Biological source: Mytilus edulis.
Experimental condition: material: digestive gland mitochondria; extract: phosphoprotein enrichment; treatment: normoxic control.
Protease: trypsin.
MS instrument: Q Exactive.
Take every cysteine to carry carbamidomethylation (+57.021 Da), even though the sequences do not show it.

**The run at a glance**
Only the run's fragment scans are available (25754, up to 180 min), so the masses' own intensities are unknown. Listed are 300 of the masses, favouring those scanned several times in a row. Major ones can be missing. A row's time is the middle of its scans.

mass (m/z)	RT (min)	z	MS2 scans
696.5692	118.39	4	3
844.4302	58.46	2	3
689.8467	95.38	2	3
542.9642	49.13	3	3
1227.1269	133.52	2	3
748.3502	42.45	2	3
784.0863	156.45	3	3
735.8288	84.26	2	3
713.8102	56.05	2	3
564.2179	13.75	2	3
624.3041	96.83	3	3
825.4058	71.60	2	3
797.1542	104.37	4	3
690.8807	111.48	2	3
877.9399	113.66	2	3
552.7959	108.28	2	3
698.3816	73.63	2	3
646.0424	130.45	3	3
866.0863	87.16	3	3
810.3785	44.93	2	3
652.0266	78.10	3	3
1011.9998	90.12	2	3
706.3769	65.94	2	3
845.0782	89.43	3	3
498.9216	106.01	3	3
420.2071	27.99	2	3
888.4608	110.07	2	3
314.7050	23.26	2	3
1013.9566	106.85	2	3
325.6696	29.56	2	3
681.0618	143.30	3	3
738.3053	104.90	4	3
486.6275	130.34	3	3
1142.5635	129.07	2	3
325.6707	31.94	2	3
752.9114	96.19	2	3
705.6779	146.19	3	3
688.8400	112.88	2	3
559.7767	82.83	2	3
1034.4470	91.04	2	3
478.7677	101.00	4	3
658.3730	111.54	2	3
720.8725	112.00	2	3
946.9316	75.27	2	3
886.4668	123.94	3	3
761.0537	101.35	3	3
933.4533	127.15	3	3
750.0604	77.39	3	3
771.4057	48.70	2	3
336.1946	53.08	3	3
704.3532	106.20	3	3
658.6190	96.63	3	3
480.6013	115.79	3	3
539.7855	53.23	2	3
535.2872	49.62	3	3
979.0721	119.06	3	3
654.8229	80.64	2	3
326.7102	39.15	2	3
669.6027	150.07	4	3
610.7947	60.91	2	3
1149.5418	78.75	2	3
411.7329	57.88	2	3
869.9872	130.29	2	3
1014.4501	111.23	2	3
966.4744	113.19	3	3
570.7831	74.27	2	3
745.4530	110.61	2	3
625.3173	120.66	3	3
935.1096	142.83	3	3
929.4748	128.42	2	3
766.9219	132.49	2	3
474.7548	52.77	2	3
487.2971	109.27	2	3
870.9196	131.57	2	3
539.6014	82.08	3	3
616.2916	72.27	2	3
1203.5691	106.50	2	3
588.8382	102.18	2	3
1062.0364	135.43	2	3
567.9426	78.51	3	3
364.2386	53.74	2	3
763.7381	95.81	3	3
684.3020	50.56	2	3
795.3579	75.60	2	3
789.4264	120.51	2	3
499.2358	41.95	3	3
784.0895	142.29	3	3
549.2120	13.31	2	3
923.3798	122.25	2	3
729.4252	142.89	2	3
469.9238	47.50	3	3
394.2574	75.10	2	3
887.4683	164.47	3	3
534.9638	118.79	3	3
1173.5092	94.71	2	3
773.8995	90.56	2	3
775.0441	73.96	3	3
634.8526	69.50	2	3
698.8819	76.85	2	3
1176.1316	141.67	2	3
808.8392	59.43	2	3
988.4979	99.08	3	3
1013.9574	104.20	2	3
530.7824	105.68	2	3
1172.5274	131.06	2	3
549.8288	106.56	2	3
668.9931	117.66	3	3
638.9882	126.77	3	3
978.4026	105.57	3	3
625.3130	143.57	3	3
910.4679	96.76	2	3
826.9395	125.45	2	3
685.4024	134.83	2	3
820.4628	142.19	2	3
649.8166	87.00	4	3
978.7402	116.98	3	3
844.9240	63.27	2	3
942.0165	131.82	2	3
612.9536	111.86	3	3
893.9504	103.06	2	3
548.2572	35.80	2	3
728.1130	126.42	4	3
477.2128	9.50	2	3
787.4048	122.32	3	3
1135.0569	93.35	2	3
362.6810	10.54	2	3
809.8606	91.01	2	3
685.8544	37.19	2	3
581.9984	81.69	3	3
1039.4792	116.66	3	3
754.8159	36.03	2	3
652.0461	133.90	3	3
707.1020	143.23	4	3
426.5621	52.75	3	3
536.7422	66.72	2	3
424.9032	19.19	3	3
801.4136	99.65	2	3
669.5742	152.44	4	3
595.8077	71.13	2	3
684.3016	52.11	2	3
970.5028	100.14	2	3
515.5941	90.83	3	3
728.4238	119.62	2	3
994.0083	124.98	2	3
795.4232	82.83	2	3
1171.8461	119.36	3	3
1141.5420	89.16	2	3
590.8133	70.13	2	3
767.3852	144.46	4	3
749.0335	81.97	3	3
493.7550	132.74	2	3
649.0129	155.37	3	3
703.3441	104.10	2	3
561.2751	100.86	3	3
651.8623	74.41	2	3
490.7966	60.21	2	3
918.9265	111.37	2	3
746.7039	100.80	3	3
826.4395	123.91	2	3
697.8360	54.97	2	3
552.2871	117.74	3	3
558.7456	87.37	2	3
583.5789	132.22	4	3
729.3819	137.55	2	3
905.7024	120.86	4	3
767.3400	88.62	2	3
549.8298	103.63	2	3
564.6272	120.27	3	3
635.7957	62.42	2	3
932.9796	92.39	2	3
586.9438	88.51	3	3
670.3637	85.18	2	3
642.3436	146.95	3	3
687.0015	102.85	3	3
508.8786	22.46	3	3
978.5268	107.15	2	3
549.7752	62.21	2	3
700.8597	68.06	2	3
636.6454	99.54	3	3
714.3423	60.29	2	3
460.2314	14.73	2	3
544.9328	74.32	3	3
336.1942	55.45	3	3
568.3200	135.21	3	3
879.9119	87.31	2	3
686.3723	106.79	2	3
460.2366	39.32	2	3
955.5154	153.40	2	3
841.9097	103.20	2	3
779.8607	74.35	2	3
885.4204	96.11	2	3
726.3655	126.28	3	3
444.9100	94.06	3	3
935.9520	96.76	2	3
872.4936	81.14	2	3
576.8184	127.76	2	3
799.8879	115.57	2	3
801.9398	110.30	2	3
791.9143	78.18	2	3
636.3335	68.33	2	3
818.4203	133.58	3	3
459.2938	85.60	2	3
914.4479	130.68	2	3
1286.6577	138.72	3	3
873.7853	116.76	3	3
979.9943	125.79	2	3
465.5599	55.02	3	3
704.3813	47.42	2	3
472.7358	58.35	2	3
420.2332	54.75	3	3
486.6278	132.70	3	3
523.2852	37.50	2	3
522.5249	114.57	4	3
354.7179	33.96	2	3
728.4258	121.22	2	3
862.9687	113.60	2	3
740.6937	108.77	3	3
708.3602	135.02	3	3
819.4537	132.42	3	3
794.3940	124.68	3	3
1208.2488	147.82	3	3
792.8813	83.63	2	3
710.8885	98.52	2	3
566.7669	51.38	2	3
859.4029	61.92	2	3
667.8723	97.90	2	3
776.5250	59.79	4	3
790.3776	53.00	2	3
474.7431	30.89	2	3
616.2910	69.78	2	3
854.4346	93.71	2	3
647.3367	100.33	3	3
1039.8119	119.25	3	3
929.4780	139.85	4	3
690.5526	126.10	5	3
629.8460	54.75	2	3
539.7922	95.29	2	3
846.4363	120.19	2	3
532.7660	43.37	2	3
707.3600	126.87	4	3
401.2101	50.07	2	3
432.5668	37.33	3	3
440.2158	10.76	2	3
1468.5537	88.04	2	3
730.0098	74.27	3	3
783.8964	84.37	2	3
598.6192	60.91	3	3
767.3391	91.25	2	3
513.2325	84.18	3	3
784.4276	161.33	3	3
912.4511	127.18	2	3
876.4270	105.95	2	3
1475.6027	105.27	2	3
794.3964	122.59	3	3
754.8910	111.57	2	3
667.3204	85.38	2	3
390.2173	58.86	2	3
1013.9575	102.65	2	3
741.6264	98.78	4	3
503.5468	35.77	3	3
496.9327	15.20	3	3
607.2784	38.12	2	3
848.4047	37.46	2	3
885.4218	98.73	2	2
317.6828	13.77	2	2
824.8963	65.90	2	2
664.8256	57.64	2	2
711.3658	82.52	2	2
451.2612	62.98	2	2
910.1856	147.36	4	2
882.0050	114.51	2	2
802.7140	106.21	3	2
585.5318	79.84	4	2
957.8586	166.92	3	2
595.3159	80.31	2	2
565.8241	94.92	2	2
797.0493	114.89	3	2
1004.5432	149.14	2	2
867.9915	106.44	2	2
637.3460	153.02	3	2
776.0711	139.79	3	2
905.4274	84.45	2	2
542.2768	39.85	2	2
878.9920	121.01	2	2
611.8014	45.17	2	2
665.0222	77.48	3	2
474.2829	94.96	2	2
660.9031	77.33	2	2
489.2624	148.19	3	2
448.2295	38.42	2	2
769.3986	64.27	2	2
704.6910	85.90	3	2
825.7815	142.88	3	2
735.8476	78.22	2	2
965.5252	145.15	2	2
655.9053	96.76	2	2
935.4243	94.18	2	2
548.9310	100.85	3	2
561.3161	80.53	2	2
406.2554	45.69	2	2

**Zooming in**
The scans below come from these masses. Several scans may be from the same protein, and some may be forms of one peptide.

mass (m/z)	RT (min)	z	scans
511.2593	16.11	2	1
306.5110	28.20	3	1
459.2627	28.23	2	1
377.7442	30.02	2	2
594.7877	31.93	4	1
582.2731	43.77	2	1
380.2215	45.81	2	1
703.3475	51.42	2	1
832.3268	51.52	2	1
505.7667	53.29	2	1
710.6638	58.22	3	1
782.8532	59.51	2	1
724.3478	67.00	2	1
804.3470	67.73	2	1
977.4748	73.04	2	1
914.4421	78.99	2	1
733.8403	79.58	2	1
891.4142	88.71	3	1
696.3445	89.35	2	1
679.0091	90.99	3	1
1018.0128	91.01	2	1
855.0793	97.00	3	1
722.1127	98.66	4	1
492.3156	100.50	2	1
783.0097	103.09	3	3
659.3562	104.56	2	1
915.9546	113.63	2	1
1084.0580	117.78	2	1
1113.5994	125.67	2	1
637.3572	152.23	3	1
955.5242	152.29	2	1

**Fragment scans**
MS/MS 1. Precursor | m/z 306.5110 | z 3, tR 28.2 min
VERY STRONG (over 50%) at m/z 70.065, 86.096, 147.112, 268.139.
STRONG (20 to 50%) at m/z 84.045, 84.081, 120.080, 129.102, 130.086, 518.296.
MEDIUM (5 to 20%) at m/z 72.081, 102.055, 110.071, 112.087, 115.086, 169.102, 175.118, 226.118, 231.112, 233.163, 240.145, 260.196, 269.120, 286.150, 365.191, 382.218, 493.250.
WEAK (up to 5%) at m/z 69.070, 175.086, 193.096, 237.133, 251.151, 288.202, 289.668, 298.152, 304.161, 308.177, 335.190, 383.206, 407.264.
Best candidate: ERPQFIK - 0.99
From: NRCAM (MEDL_4160, A0A8S3Q1P9)
Ions assigned:
- imm(P), 70.065
- imm(E-H2O), 84.045
- imm(K-NH3), 84.081
- imm(L/I), 86.096
- a1, 102.055
- imm(R-NH3), 112.087
- imm(F), 120.080
- y1-H2O, 129.102
- y1-NH3, 130.086
- y1, 147.112
- PQ internal, 226.118
- y2, 260.196
- b2-H2O, 268.139
- b2-NH3, 269.120
- b2, 286.150
- y5-NH3++, 308.177
- b3-H2O, 365.191
- RPQ internal, 382.218
- b3, 383.206
- y3, 407.264
- b4-H2O, 493.250
- y4-NH3, 518.296

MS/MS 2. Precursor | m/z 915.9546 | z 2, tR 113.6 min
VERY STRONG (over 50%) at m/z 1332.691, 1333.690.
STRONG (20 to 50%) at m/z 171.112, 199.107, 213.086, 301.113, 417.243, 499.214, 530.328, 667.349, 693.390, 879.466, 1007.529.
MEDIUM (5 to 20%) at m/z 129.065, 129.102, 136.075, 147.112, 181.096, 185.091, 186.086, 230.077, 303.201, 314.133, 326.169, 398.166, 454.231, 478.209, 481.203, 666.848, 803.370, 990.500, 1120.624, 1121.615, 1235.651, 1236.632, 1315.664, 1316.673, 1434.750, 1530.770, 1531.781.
Best candidate: AGGDPTPDIQWYINGVK - 0.99
From: NRCAM (MEDL_4160, A0A8S3Q1P9)
Ions assigned:
- b2, 129.065
- y1-H2O, 129.102
- imm(Y), 136.075
- y1, 147.112
- PT-CO internal, 171.112
- PT-H2O internal, 181.096
- DP-CO internal, 185.091
- b3, 186.086
- PT internal, 199.107
- DP internal, 213.086
- GGD internal, 230.077
- b4, 301.113
- y3, 303.201
- DPT internal, 314.133
- PDI internal, 326.169
- b5, 398.166
- y4, 417.243
- PDIQ internal, 454.231
- QWY internal, 478.209
- b6-H2O, 481.203
- b6, 499.214
- y5, 530.328
- y11++, 666.848
- y6, 693.390
- PDIQWY internal, 803.370
- y7, 879.466
- y8-NH3, 990.500
- y8, 1007.529
- y10, 1235.651
- y11-NH3, 1315.664
- y11-NH3 isotope, 1316.673
- y11, 1332.691
- y11 isotope, 1333.690

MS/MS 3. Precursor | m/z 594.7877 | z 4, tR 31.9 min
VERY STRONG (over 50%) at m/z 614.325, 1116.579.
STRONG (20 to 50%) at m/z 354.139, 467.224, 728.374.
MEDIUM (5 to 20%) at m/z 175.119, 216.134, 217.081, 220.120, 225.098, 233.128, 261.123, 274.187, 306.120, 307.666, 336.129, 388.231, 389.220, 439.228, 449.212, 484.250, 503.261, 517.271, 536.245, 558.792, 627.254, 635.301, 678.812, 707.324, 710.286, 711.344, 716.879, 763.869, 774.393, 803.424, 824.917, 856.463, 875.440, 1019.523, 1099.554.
Best candidate: HSEICTTDTSKPYKNPENVR - 0.99
From: NRCAM (MEDL_4160, A0A8S3Q1P9)
Ions assigned:
- y1, 175.119
- SK internal, 216.134
- SE internal, 217.081
- b2, 225.098
- PY-CO internal, 233.128
- PY internal, 261.123
- y2, 274.187
- y5++, 307.666
- b3-H2O, 336.129
- b3, 354.139
- y3, 388.231
- KPY internal, 389.220
- a4, 439.228
- b4-H2O, 449.212
- b4, 467.224
- PYKN internal, 503.261
- y4, 517.271
- y9++, 558.792
- y5, 614.325
- b5, 627.254
- b6-H2O, 710.286
- y6-NH3, 711.344
- y12++, 716.879
- y6, 728.374
- y13++, 774.393
- y14++, 824.917
- y7, 856.463
- y15++, 875.440
- y8, 1019.523
- y9-NH3, 1099.554
- y9, 1116.579

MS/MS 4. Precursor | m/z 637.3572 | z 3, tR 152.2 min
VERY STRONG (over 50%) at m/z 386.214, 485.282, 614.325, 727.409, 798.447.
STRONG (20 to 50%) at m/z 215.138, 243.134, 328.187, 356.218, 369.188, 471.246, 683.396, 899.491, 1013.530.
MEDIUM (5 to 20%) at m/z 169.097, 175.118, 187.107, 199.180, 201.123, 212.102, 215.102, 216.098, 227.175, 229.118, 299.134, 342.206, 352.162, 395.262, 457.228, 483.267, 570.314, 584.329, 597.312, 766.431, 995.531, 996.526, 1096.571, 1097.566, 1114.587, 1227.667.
Best candidate: VDLLEILTNTALEVPNR - 0.99
From: Phospholipid scramblase (MEDL_50107, A0A8S3U189)
Ions assigned:
- y1, 175.118
- a2, 187.107
- LL-CO internal, 199.180
- DL-CO internal, 201.123
- PN internal, 212.102
- b2, 215.102
- LT internal, 215.138
- TN internal, 216.098
- LL internal, 227.175
- DL internal, 229.118
- LE internal, 243.134
- b3, 328.187
- LLE internal, 356.218
- y3-NH3, 369.188
- y3, 386.214
- DLLE internal, 471.246
- y4, 485.282
- b5, 570.314
- y5, 614.325
- b6, 683.396
- y6, 727.409
- y7, 798.447
- y8, 899.491
- y9-H2O, 995.531
- y9-H2O isotope, 996.526
- y9, 1013.530
- y10-H2O, 1096.571
- y10-NH3, 1097.566
- y10, 1114.587
- y11, 1227.667

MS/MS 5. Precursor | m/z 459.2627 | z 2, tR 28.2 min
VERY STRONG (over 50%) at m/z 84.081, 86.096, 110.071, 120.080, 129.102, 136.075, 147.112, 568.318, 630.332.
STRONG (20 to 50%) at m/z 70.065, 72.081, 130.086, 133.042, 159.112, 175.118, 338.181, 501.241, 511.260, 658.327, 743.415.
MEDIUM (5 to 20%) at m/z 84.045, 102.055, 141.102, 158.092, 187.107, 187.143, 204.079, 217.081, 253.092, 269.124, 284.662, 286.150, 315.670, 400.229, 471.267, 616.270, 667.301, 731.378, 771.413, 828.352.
Best candidate: ERPQFIK - 0.98
From: NRCAM (MEDL_4160, A0A8S3Q1P9)
Ions assigned:
- imm(P), 70.065
- imm(E-H2O), 84.045
- imm(K-NH3), 84.081
- imm(L/I), 86.096
- a1, 102.055
- imm(F), 120.080
- y1-H2O, 129.102
- y1-NH3, 130.086
- y1, 147.112
- b2-NH3, 269.124
- b2, 286.150
- b4, 511.260
- a5, 630.332
- b5, 658.327
- a6, 743.415
- b6, 771.413

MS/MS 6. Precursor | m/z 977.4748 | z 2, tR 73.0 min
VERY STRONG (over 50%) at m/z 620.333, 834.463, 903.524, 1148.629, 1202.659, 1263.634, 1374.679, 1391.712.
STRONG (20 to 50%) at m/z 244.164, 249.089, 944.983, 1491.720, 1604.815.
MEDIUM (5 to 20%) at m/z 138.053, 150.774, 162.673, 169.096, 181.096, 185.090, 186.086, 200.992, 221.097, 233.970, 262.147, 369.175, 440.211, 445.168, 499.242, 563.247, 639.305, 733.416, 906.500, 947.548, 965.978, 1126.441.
Best candidate: M[Oxidation]TTNVQDNSLTISGTISR - 0.99
From: NRCAM (MEDL_4160, A0A8S3Q1P9)
Ions assigned:
- b2-CH4SO, 185.090
- a2, 221.097
- b2, 249.089
- y2, 262.147
- QDNS internal, 445.168
- b5, 563.247
- y6, 620.333
- y7, 733.416
- y8, 834.463
- y9, 947.548
- y11, 1148.629
- y13-NH3, 1374.679
- y13, 1391.712
- y15, 1604.815

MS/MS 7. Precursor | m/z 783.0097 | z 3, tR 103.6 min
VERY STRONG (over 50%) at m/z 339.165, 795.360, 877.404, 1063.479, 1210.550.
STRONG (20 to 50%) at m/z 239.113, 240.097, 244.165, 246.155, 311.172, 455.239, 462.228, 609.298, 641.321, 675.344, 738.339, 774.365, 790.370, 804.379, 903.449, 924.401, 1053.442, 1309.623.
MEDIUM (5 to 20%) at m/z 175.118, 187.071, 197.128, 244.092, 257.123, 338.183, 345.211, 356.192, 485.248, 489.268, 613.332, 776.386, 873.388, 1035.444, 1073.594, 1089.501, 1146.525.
Best candidate: no confident match

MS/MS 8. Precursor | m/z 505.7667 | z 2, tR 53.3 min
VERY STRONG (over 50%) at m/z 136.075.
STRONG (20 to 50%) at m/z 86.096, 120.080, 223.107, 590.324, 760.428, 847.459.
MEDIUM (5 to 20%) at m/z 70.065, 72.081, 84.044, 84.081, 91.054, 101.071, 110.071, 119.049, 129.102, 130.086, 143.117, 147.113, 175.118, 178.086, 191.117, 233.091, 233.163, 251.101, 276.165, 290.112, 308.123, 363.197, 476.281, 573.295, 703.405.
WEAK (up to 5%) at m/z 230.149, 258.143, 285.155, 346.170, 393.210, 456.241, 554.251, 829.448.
Best candidate: YSGSTLGIGR - 0.90
From: Hemicentin-1-like (MEDL_21127, A0A8S3RBS9)
Ions assigned:
- imm(L/I), 86.096
- imm(Y), 136.075
- y1, 175.118
- a2, 223.107
- b2-H2O, 233.091
- b2, 251.101
- b3-H2O, 290.112
- b3, 308.123
- y7, 703.405
- y8, 760.428
- y9-H2O, 829.448
- y9, 847.459

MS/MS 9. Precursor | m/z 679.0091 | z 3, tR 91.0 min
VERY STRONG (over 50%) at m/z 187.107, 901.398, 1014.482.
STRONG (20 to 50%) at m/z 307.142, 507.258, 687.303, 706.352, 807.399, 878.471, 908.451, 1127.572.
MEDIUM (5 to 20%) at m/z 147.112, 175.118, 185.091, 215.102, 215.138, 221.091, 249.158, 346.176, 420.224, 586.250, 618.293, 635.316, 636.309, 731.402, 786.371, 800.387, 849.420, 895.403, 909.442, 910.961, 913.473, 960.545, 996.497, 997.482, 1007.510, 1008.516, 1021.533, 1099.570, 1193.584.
Best candidate: DVTANREDILTTAQSLCK - 0.99
From: GPAT1_2 (MEDL_51170, A0A8S3TXP2)
Ions assigned:
- y1, 147.112
- a2, 187.107
- b2, 215.102
- LT internal, 215.138
- y2, 307.142
- y3, 420.224
- y4, 507.258
- y5-NH3, 618.293
- y5, 635.316
- y6, 706.352
- b7, 786.371
- y7, 807.399
- b8, 901.398
- y8, 908.451
- y16++, 910.961
- b9, 1014.482
- y9, 1021.533
- a10, 1099.570
- b10, 1127.572

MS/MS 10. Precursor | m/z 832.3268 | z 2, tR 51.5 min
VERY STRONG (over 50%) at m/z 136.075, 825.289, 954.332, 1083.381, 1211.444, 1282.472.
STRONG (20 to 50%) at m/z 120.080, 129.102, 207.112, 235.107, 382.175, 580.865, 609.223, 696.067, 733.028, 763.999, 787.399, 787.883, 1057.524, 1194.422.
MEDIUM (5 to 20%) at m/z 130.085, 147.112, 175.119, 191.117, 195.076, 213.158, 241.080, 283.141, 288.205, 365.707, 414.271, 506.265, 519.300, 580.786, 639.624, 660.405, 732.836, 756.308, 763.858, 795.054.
Best candidate: AYFAQEESECCNR - 0.99
From: Phospholipid scramblase (MEDL_50107, A0A8S3U189)
Ions assigned:
- imm(F), 120.080
- imm(Y), 136.075
- y1, 175.119
- a2, 207.112
- b2, 235.107
- b3, 382.175
- y4, 609.223
- y6, 825.289
- y7, 954.332
- y8, 1083.381
- y9-NH3, 1194.422
- y9, 1211.444
- y10, 1282.472

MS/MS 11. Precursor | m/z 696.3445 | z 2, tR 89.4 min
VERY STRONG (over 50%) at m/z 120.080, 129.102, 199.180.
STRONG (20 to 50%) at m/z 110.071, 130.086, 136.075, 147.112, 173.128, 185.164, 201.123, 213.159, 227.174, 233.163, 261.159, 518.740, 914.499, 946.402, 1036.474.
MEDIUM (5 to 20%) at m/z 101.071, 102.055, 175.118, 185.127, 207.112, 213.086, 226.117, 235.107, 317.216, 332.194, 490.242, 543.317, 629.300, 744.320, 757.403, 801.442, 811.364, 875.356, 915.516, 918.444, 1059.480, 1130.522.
Best candidate: FLALAMDNGEGPR with an M+1 precursor - 0.99
From: Neural-cadherin (MEDL_43753, A0A8S3TQ54)
Ions assigned:
- imm(E), 102.055
- imm(F), 120.080
- y1, 175.118
- a2, 233.163
- b2, 261.159
- b3, 332.194
- y6, 629.300
- y7, 744.320
- y8, 875.356
- y9, 946.402
- y10, 1059.480
- y11, 1130.522

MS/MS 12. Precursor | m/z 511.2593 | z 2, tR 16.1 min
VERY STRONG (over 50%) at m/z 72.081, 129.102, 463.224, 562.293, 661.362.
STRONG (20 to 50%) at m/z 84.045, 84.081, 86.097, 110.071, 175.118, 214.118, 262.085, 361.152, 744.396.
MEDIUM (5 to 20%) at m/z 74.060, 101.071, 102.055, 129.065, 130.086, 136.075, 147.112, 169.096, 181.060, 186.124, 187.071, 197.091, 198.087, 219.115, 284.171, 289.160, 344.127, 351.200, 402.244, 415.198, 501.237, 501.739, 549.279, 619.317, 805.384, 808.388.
Best candidate: VNM[Oxidation]VVGGSSR - 0.99
From: Ragulator complex protein LAMTOR1 (MEDL_65870, A0A8S3VCH2)
Ions assigned:
- imm(V), 72.081
- y1, 175.118
- a2, 186.124
- b2-NH3, 197.091
- b2, 214.118
- NM[Oxidation] internal, 262.085
- b3-NH3, 344.127
- b3, 361.152
- y5, 463.224
- y6, 562.293
- y7, 661.362
- y8-CH4SO, 744.396
- y8, 808.388

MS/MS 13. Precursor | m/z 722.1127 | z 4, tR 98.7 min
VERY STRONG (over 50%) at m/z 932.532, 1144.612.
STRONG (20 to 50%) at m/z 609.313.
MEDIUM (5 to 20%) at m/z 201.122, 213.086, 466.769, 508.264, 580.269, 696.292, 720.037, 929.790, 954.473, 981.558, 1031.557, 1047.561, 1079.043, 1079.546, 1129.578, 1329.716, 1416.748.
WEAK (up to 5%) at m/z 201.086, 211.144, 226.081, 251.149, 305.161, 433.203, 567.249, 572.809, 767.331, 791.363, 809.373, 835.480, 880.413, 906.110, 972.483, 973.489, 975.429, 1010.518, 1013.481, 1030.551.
Best candidate: VAENTDVHLTCQTSGKPDPIITWFR - 0.90
From: NRCAM (MEDL_4160, A0A8S3Q1P9)
Ions assigned:
- AE internal, 201.086
- PI internal, 211.144
- PD internal, 213.086
- HL internal, 251.149
- y4++, 305.161
- y7++, 466.769
- y3, 508.264
- y9++, 572.809
- y4, 609.313
- y6, 835.480
- y7, 932.532
- y17++, 1010.518
- y8, 1047.561
- y18++, 1079.043
- y18++ isotope, 1079.546
- y9, 1144.612
- y11, 1329.716
- y12, 1416.748

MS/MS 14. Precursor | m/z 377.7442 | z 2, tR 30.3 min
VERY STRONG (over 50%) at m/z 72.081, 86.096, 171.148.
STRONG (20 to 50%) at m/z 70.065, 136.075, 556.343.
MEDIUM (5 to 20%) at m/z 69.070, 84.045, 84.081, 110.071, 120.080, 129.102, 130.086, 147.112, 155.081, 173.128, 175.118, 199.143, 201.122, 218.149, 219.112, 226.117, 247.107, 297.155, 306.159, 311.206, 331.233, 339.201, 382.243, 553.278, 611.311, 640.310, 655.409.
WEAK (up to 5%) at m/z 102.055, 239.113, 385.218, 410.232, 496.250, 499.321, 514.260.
Best candidate: VVGPALAK - 0.99
From: AUH (MEDL_12430, A0A8S3QPT5)
Ions assigned:
- imm(P), 70.065
- imm(V), 72.081
- imm(K-NH3), 84.081
- imm(L/I), 86.096
- y1-H2O, 129.102
- y1-NH3, 130.086
- y1, 147.112
- GP internal, 155.081
- a2, 171.148
- b2, 199.143
- y2-NH3, 201.122
- y2, 218.149
- GPA internal, 226.117
- y3, 331.233
- GPAL internal, 339.201
- y5, 499.321
- y6, 556.343
- y7, 655.409

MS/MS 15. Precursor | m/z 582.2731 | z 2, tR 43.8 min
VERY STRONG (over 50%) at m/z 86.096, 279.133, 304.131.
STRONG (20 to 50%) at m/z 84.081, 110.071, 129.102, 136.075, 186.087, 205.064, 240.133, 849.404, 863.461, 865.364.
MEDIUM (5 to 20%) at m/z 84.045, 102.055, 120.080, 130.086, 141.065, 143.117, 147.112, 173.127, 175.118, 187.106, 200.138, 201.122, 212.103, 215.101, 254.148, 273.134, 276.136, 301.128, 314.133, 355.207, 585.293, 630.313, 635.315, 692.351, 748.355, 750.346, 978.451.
Best candidate: ANIDDGTCGLK - 0.99
From: MACPF domain-containing protein (MEDL_29514, A0A8S3SBE6)
Ions assigned:
- imm(K-NH3), 84.081
- imm(L/I), 86.096
- y1-H2O, 129.102
- y1-NH3, 130.086
- y1, 147.112
- b2, 186.087
- y6, 635.315
- y7, 750.346
- y8, 865.364
- y9, 978.451

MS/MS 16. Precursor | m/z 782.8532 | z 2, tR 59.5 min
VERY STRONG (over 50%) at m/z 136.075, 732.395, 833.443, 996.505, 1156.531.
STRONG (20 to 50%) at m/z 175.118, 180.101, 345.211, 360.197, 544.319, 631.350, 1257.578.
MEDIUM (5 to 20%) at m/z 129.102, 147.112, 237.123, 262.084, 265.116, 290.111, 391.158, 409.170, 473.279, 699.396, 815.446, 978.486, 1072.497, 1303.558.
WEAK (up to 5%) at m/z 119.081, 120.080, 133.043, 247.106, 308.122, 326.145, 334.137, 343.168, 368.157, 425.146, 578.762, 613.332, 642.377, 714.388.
Best candidate: GSYTCYTTSAIGQR - 0.99
From: NRCAM (MEDL_4160, A0A8S3Q1P9)
Ions assigned:
- imm(C(cam)), 133.043
- imm(Y), 136.075
- y1, 175.118
- YT-CO internal, 237.123
- YT-H2O internal, 247.106
- TC internal, 262.084
- YT internal, 265.116
- b3-H2O, 290.111
- b3, 308.122
- y3-NH3, 343.168
- y3, 360.197
- b4-H2O, 391.158
- b4, 409.170
- YTC internal, 425.146
- y4, 473.279
- y5, 544.319
- y6-H2O, 613.332
- y6, 631.350
- y7-H2O, 714.388
- y7, 732.395
- y8, 833.443
- y9-H2O, 978.486
- y9, 996.505
- y10, 1156.531
- y11, 1257.578

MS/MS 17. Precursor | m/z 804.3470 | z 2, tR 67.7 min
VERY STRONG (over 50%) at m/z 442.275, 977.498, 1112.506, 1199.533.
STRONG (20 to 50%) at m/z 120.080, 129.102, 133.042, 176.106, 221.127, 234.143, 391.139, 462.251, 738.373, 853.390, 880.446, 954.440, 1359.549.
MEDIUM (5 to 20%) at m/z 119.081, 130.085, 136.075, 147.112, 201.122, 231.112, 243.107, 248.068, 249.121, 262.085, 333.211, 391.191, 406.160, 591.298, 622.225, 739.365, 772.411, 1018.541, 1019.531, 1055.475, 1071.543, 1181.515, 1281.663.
Best candidate: FTCSGTTDFEEVSK - 0.99
From: NRCAM (MEDL_4160, A0A8S3Q1P9)
Ions assigned:
- imm(F), 120.080
- y1-H2O, 129.102
- y1-NH3, 130.085
- imm(C(cam)), 133.042
- y1, 147.112
- a2, 221.127
- b2-H2O, 231.112
- y2, 234.143
- CS internal, 248.068
- b2, 249.121
- TC internal, 262.085
- y3, 333.211
- b3-H2O, 391.139
- FEE internal, 406.160
- y4, 462.251
- y5, 591.298
- y6, 738.373
- y7, 853.390
- y8, 954.440
- y9, 1055.475
- y10, 1112.506
- y11-H2O, 1181.515
- y11, 1199.533
- y12, 1359.549

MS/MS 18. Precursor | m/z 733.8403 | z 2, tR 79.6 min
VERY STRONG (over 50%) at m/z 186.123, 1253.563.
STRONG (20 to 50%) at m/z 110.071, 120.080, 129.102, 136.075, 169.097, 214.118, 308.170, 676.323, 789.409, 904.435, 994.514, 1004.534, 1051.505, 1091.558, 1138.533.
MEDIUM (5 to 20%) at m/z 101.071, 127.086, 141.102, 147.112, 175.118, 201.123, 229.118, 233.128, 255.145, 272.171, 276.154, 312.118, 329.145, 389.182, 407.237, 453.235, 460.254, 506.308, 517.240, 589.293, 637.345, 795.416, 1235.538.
Best candidate: NVDSFDLSESTPR - 0.99
From: Uncharacterized protein (MEDL_36037, A0A8S3SQ16)
Ions assigned:
- imm(F), 120.080
- y1, 175.118
- a2, 186.123
- LS internal, 201.123
- b2, 214.118
- DL internal, 229.118
- y2-NH3, 255.145
- y2, 272.171
- b3-NH3, 312.118
- b3, 329.145
- y4, 460.254
- y5, 589.293
- y6, 676.323
- y7, 789.409
- y8, 904.435
- y9, 1051.505
- y10, 1138.533
- y11, 1253.563

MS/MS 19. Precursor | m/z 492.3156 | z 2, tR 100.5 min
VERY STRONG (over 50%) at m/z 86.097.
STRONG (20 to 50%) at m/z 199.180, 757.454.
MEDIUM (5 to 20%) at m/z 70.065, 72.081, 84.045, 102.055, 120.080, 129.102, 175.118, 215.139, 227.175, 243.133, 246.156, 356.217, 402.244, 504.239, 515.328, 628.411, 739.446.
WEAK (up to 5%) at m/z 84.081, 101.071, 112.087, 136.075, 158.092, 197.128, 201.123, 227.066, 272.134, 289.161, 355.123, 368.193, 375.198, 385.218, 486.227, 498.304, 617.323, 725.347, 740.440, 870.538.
Best candidate: LIEILLNR - 0.99
From: RRBP1 (MEDL_53555, A0A8S3U509)
Ions assigned:
- imm(E-H2O), 84.045
- imm(L/I), 86.097
- imm(E), 102.055
- imm(R-NH3), 112.087
- y1-NH3, 158.092
- y1, 175.118
- a2, 199.180
- IE-CO internal, 215.139
- b2, 227.175
- IE internal, 243.133
- y2-NH3, 272.134
- y2, 289.161
- b3, 356.217
- y3-NH3, 385.218
- y3, 402.244
- y4-NH3, 498.304
- y4, 515.328
- y5, 628.411
- y6-H2O, 739.446
- y6, 757.454
- y7, 870.538

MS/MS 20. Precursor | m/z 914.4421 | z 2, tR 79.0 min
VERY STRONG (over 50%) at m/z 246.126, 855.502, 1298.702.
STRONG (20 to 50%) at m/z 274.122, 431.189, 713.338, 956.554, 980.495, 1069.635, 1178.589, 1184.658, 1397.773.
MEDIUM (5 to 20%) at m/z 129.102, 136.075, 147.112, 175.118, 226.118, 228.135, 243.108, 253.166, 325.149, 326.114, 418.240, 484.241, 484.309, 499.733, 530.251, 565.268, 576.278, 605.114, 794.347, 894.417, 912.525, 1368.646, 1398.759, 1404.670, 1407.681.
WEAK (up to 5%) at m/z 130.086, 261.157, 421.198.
Best candidate: CIFGGNPTPAVHWENK with an M+1 precursor - 0.98
From: NRCAM (MEDL_4160, A0A8S3Q1P9)
Ions assigned:
- y1-H2O, 129.102
- y1-NH3, 130.086
- y1, 147.112
- a2, 246.126
- y2, 261.157
- b2, 274.122
- b3, 421.198
- y4, 576.278
- y5, 713.338
- y8, 980.495
- y10, 1178.589

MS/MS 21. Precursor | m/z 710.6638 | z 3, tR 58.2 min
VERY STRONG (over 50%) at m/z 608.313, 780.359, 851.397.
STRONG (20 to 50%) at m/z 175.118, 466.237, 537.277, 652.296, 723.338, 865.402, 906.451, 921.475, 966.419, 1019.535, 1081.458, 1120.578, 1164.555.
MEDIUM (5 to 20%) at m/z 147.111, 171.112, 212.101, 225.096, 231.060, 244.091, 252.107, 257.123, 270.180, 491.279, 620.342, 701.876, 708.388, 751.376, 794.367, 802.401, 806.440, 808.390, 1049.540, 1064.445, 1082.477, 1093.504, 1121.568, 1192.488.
Best candidate: LGVVNHSVDQN[Deamidated]DAGDAAYQR - 0.98
From: AUH (MEDL_12430, A0A8S3QPT5)
Ions assigned:
- b2, 171.112
- y1, 175.118
- HS internal, 225.096
- N[Deamidated]D internal, 231.060
- DQ internal, 244.091
- NH internal, 252.107
- b3, 270.180
- y3, 466.237
- y4, 537.277
- y5, 608.313
- b6, 620.342
- y6, 723.338
- y7, 780.359
- b8, 806.440
- y8, 851.397
- b9, 921.475
- y9, 966.419
- b10, 1049.540
- y10, 1081.458
- b11, 1164.555
- y11-NH3, 1192.488

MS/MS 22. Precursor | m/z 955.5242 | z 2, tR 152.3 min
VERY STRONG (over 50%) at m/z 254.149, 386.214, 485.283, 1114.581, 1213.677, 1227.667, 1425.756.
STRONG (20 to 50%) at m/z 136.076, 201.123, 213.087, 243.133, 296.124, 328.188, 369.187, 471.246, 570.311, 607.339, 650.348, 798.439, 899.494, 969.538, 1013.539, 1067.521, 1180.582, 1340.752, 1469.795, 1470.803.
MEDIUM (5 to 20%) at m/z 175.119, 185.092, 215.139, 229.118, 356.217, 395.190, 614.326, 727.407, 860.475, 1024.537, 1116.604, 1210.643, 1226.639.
The same neutral mass as scan 4, in a different charge state and at about the same time. Shared peaks include scan 4's y4, y5, y6, y7, y8, y9, y10 and y11.
Best candidate: VDLLEILTNTALEVPNR - 0.90
From: Phospholipid scramblase (MEDL_50107, A0A8S3U189)
Ions assigned:
- y1, 175.119
- DL-CO internal, 201.123
- LT internal, 215.139
- DL internal, 229.118
- LE internal, 243.133
- b3, 328.188
- LLE internal, 356.217
- y3-NH3, 369.187
- y3, 386.214
- DLLE internal, 471.246
- y4, 485.283
- b5, 570.311
- y5, 614.326
- y6, 727.407
- y7, 798.439
- y8, 899.494
- y9, 1013.539
- y10, 1114.581
- y11-NH3, 1210.643
- y11, 1227.667
- y12, 1340.752
- y13, 1469.795
- y13 isotope, 1470.803

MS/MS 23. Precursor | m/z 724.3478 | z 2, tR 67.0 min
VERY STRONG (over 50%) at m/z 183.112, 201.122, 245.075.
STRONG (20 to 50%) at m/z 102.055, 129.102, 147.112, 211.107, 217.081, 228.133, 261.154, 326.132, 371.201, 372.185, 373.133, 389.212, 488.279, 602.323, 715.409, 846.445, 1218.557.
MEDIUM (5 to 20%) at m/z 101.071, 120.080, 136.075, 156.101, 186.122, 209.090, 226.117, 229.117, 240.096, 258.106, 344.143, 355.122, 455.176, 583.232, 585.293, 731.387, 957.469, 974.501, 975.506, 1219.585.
Best candidate: not identified
Part of the spectrum fits: EVDEQMLNVQNK (2+), giving y1 147.112, b2 229.117, y2 261.154, b3 344.143, y3 389.212, y4 488.279, y5 602.323, y6 715.409, y7 846.445

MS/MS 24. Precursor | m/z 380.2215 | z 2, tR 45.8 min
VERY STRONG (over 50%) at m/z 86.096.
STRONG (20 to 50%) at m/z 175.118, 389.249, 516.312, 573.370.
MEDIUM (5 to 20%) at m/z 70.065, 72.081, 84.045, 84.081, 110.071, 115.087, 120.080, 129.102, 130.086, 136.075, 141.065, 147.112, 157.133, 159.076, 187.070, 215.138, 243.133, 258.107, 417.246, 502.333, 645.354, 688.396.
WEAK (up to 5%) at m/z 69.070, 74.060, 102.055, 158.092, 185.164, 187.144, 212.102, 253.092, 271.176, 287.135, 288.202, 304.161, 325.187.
Best candidate: ADALTLR - 0.99
From: ATPeV1D (MEDL_53094, A0A8S3UEZ0)
Ions assigned:
- imm(T), 74.060
- imm(L/I), 86.096
- y1-NH3, 158.092
- a2, 159.076
- y1, 175.118
- b2, 187.070
- LT-CO internal, 187.144
- LT internal, 215.138
- b3, 258.107
- y2-NH3, 271.176
- y2, 288.202
- y3, 389.249
- y4, 502.333
- y5, 573.370
- y6, 688.396

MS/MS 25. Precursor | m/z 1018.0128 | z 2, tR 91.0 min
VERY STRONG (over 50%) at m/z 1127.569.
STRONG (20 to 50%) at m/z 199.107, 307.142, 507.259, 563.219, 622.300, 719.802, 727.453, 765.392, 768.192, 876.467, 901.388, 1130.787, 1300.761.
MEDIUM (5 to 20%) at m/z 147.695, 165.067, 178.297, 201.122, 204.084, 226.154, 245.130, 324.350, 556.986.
The same neutral mass as scan 9, at another charge and at about the same time. Recurring here: scan 9's b8, b10, y2 and y4.
Best candidate: DVTANREDILTTAQSLCK - 0.60
From: GPAT1_2 (MEDL_51170, A0A8S3TXP2), if the peptide is right
Ions assigned:
- y2, 307.142
- y4, 507.259
- b8, 901.388
- b10, 1127.569

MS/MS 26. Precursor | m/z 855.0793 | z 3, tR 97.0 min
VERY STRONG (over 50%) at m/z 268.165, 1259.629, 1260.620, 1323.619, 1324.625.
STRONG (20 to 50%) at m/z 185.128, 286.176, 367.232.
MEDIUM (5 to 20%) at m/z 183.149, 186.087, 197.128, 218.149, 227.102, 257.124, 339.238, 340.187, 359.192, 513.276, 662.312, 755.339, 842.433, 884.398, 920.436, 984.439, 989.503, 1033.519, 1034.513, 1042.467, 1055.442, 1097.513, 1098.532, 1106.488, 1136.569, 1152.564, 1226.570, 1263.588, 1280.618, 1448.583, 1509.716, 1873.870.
Best candidate: NAAGYVISYNTQQYFTDLHQTK with an M+1 precursor - 0.90
From: Major facilitator superfamily (MFS) profile domain-containing protein (MEDL_5009, A0A8S3Q027)
Ions assigned:
- b2, 186.087
- b3, 257.124
- y3-NH3, 359.192
- y4, 513.276
- y7, 842.433
- y8, 989.503
- y17-H2O++, 1034.513
- y9, 1152.564
- y10-NH3, 1263.588
- y10, 1280.618
- y12, 1509.716
- y15, 1873.870

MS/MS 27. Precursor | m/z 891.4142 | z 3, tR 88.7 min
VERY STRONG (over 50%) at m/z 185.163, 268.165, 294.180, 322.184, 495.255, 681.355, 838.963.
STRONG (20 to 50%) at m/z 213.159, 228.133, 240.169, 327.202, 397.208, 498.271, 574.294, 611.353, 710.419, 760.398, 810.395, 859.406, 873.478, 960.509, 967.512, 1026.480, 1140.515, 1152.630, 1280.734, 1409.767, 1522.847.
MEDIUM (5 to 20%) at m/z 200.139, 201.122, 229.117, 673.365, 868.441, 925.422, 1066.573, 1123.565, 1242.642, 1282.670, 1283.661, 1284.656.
Best candidate: VINLELDKESDM[Oxidation]ENTDESVSNFK - 0.90
From: Uncharacterized protein (MEDL_53790, A0A8S3UGZ9)
Ions assigned:
- a2, 185.163
- b2, 213.159
- y2, 294.180
- b3, 327.202
- y4, 495.255
- y6, 681.355
- y7, 810.395
- y8, 925.422
- y9, 1026.480
- y10, 1140.515

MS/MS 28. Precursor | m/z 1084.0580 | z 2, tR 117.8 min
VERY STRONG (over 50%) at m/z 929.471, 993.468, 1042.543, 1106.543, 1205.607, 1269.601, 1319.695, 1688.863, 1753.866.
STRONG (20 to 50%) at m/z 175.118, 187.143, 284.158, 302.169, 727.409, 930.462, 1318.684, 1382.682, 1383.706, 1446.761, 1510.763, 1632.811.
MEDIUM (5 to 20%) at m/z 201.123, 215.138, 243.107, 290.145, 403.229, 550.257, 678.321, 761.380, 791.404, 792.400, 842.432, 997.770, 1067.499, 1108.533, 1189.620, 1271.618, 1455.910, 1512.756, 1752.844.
Best candidate: TLSLGGQQLYISDLQM[Oxidation]IDR - 0.99
From: NRCAM (MEDL_4160, A0A8S3Q1P9)
Ions assigned:
- y1, 175.118
- a2, 187.143
- LS internal, 201.123
- b2, 215.138
- GGQ internal, 243.107
- b3-H2O, 284.158
- y2, 290.145
- b3, 302.169
- y3, 403.229
- y4, 550.257
- y5, 678.321
- y6-CH4SO, 727.409
- y6, 791.404
- y6 isotope, 792.400
- y7-CH4SO, 842.432
- y8, 993.468
- y9-CH4SO, 1042.543
- y9, 1106.543
- y10-CH4SO, 1205.607
- y10, 1269.601
- y11-CH4SO, 1318.684
- y11-CH4SO isotope, 1319.695
- y11, 1382.682
- y12, 1510.763
- y15, 1752.844

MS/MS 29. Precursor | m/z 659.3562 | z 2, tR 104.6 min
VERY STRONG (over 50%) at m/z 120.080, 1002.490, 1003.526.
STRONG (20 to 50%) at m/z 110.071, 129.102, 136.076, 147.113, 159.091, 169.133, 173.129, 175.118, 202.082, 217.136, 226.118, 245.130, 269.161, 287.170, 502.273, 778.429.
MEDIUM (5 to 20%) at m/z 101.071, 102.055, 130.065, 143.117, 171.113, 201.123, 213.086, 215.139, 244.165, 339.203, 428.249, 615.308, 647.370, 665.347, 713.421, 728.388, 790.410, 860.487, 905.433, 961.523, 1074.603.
Best candidate: GGSIPQLFELEK - 0.90
From: glutamate synthase (ferredoxin) (MEDL_12458, A0A8S3QPV7)
Ions assigned:
- imm(Q), 101.071
- imm(E), 102.055
- imm(F), 120.080
- y1-H2O, 129.102
- y1, 147.113
- b3, 202.082
- IPQ internal, 339.203
- y8++, 502.273
- PQLFE internal, 615.308
- y5, 665.347
- PQLFEL internal, 728.388
- y6, 778.429
- y8, 1003.526

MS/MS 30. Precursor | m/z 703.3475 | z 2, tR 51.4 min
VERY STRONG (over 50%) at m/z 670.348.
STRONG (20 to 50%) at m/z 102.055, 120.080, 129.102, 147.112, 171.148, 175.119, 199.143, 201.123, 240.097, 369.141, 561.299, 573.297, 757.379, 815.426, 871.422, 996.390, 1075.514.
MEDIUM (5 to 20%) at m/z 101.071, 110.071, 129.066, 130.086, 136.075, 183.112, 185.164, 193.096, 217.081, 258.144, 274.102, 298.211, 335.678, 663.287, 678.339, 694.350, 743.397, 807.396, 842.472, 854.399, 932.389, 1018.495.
Best candidate: LSEGFNSPPATER with an M+1 precursor - 0.90
From: Tyrosine-protein kinase receptor (MEDL_51468, A0A8S3TYS2)
Ions assigned:
- imm(E), 102.055
- imm(F), 120.080
- y1, 175.119
- b2-H2O, 183.112
- b2, 201.123
- SE internal, 217.081
- SEG internal, 274.102
- y6++, 335.678
- y5, 573.297
- y6, 670.348
- y7, 757.379
- y8-NH3, 854.399
- y8, 871.422
- y9, 1018.495
- y10, 1075.514

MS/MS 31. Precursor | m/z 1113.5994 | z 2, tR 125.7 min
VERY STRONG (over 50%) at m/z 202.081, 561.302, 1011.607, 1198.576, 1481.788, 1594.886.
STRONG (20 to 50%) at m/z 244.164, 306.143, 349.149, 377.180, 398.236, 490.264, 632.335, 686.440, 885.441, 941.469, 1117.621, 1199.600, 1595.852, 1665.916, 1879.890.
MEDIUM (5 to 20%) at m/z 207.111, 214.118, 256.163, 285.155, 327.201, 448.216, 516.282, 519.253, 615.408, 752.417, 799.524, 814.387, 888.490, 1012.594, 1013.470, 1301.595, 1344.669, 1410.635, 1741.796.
Best candidate: AYAAALALNQNNPDLALEILK - 0.90
From: PTCD2 (MEDL_17303, A0A8S3R165)
Ions assigned:
- a2, 207.111
- AAA internal, 214.118
- AAL internal, 256.163
- b3, 306.143
- AAAL internal, 327.201
- b4, 377.180
- b5, 448.216
- b6, 561.302
- y5, 615.408
- b7, 632.335
- y6, 686.440
- y7, 799.524
- y9, 1011.607
- b12-NH3, 1198.576
- y13, 1481.788
- y14, 1594.886
- y15, 1665.916

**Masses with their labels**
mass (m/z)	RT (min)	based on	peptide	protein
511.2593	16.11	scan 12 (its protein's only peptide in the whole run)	VNM[Oxidation]VVGGSSR	Ragulator complex protein LAMTOR1 (A0A8S3VCH2) (rests on one peptide)
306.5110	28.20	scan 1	ERPQFIK	NRCAM (A0A8S3Q1P9)
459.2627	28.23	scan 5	ERPQFIK	NRCAM (A0A8S3Q1P9)
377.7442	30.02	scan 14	VVGPALAK	AUH (A0A8S3QPT5)
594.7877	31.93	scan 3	HSEICTTDTSKPYKNPENVR	NRCAM (A0A8S3Q1P9)
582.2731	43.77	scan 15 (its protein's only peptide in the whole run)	ANIDDGTCGLK	MACPF domain-containing protein (A0A8S3SBE6) (rests on one peptide)
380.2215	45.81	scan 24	ADALTLR	ATPeV1D (A0A8S3UEZ0)
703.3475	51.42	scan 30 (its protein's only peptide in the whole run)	LSEGFNSPPATER with an M+1 precursor	Tyrosine-protein kinase receptor (A0A8S3TYS2) (rests on one peptide)
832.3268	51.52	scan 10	AYFAQEESECCNR	Phospholipid scramblase (A0A8S3U189)
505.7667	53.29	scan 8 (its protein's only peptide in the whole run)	YSGSTLGIGR	Hemicentin-1-like (A0A8S3RBS9) (rests on one peptide)
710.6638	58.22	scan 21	LGVVNHSVDQN[Deamidated]DAGDAAYQR	AUH (A0A8S3QPT5)
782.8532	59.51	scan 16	GSYTCYTTSAIGQR	NRCAM (A0A8S3Q1P9)
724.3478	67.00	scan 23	not assigned	-
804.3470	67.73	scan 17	FTCSGTTDFEEVSK	NRCAM (A0A8S3Q1P9)
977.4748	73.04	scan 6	M[Oxidation]TTNVQDNSLTISGTISR	NRCAM (A0A8S3Q1P9)
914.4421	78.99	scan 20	CIFGGNPTPAVHWENK with an M+1 precursor	NRCAM (A0A8S3Q1P9)
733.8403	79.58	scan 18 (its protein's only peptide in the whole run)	NVDSFDLSESTPR	Uncharacterized protein (A0A8S3SQ16) (rests on one peptide)
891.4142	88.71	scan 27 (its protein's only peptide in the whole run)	VINLELDKESDM[Oxidation]ENTDESVSNFK	Uncharacterized protein (A0A8S3UGZ9) (rests on one peptide)
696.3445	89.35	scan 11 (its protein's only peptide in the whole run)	FLALAMDNGEGPR with an M+1 precursor	Neural-cadherin (A0A8S3TQ54) (rests on one peptide)
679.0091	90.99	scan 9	DVTANREDILTTAQSLCK	GPAT1_2 (A0A8S3TXP2)
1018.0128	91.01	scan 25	DVTANREDILTTAQSLCK (uncertain)	GPAT1_2 (A0A8S3TXP2), if the peptide is right
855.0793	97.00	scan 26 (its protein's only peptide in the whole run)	NAAGYVISYNTQQYFTDLHQTK with an M+1 precursor	Major facilitator superfamily (MFS) profile domain-containing protein (A0A8S3Q027) (rests on one peptide)
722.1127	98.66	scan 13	VAENTDVHLTCQTSGKPDPIITWFR	NRCAM (A0A8S3Q1P9)
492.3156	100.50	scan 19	LIEILLNR	RRBP1 (A0A8S3U509)
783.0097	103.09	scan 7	not assigned	-
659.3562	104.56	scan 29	GGSIPQLFELEK	glutamate synthase (ferredoxin) (A0A8S3QPV7)
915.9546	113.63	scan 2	AGGDPTPDIQWYINGVK	NRCAM (A0A8S3Q1P9)
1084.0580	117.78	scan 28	TLSLGGQQLYISDLQM[Oxidation]IDR	NRCAM (A0A8S3Q1P9)
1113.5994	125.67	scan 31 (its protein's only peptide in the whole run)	AYAAALALNQNNPDLALEILK	PTCD2 (A0A8S3R165) (rests on one peptide)
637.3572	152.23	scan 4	VDLLEILTNTALEVPNR	Phospholipid scramblase (A0A8S3U189)
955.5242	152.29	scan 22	VDLLEILTNTALEVPNR	Phospholipid scramblase (A0A8S3U189)

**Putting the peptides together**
- Scans 1, 2, 3, 5, 6, 13, 16, 17, 20 and 28: 9 peptides of NRCAM (MEDL_4160, A0A8S3Q1P9). These scans cover residues 261-276, 286-318, 356-372, 429-435, 443-467, 540-553, 572-589 and 704-723 of its 1204 residues.
- Scans 4, 10 and 22: 2 peptides of Phospholipid scramblase (MEDL_50107, A0A8S3U189). These scans cover residues 46-62 and 73-85 of its 255 residues.
- Scans 14 and 21: 2 peptides of AUH (MEDL_12430, A0A8S3QPT5). These scans cover residues 267-274 and 291-310 of its 362 residues.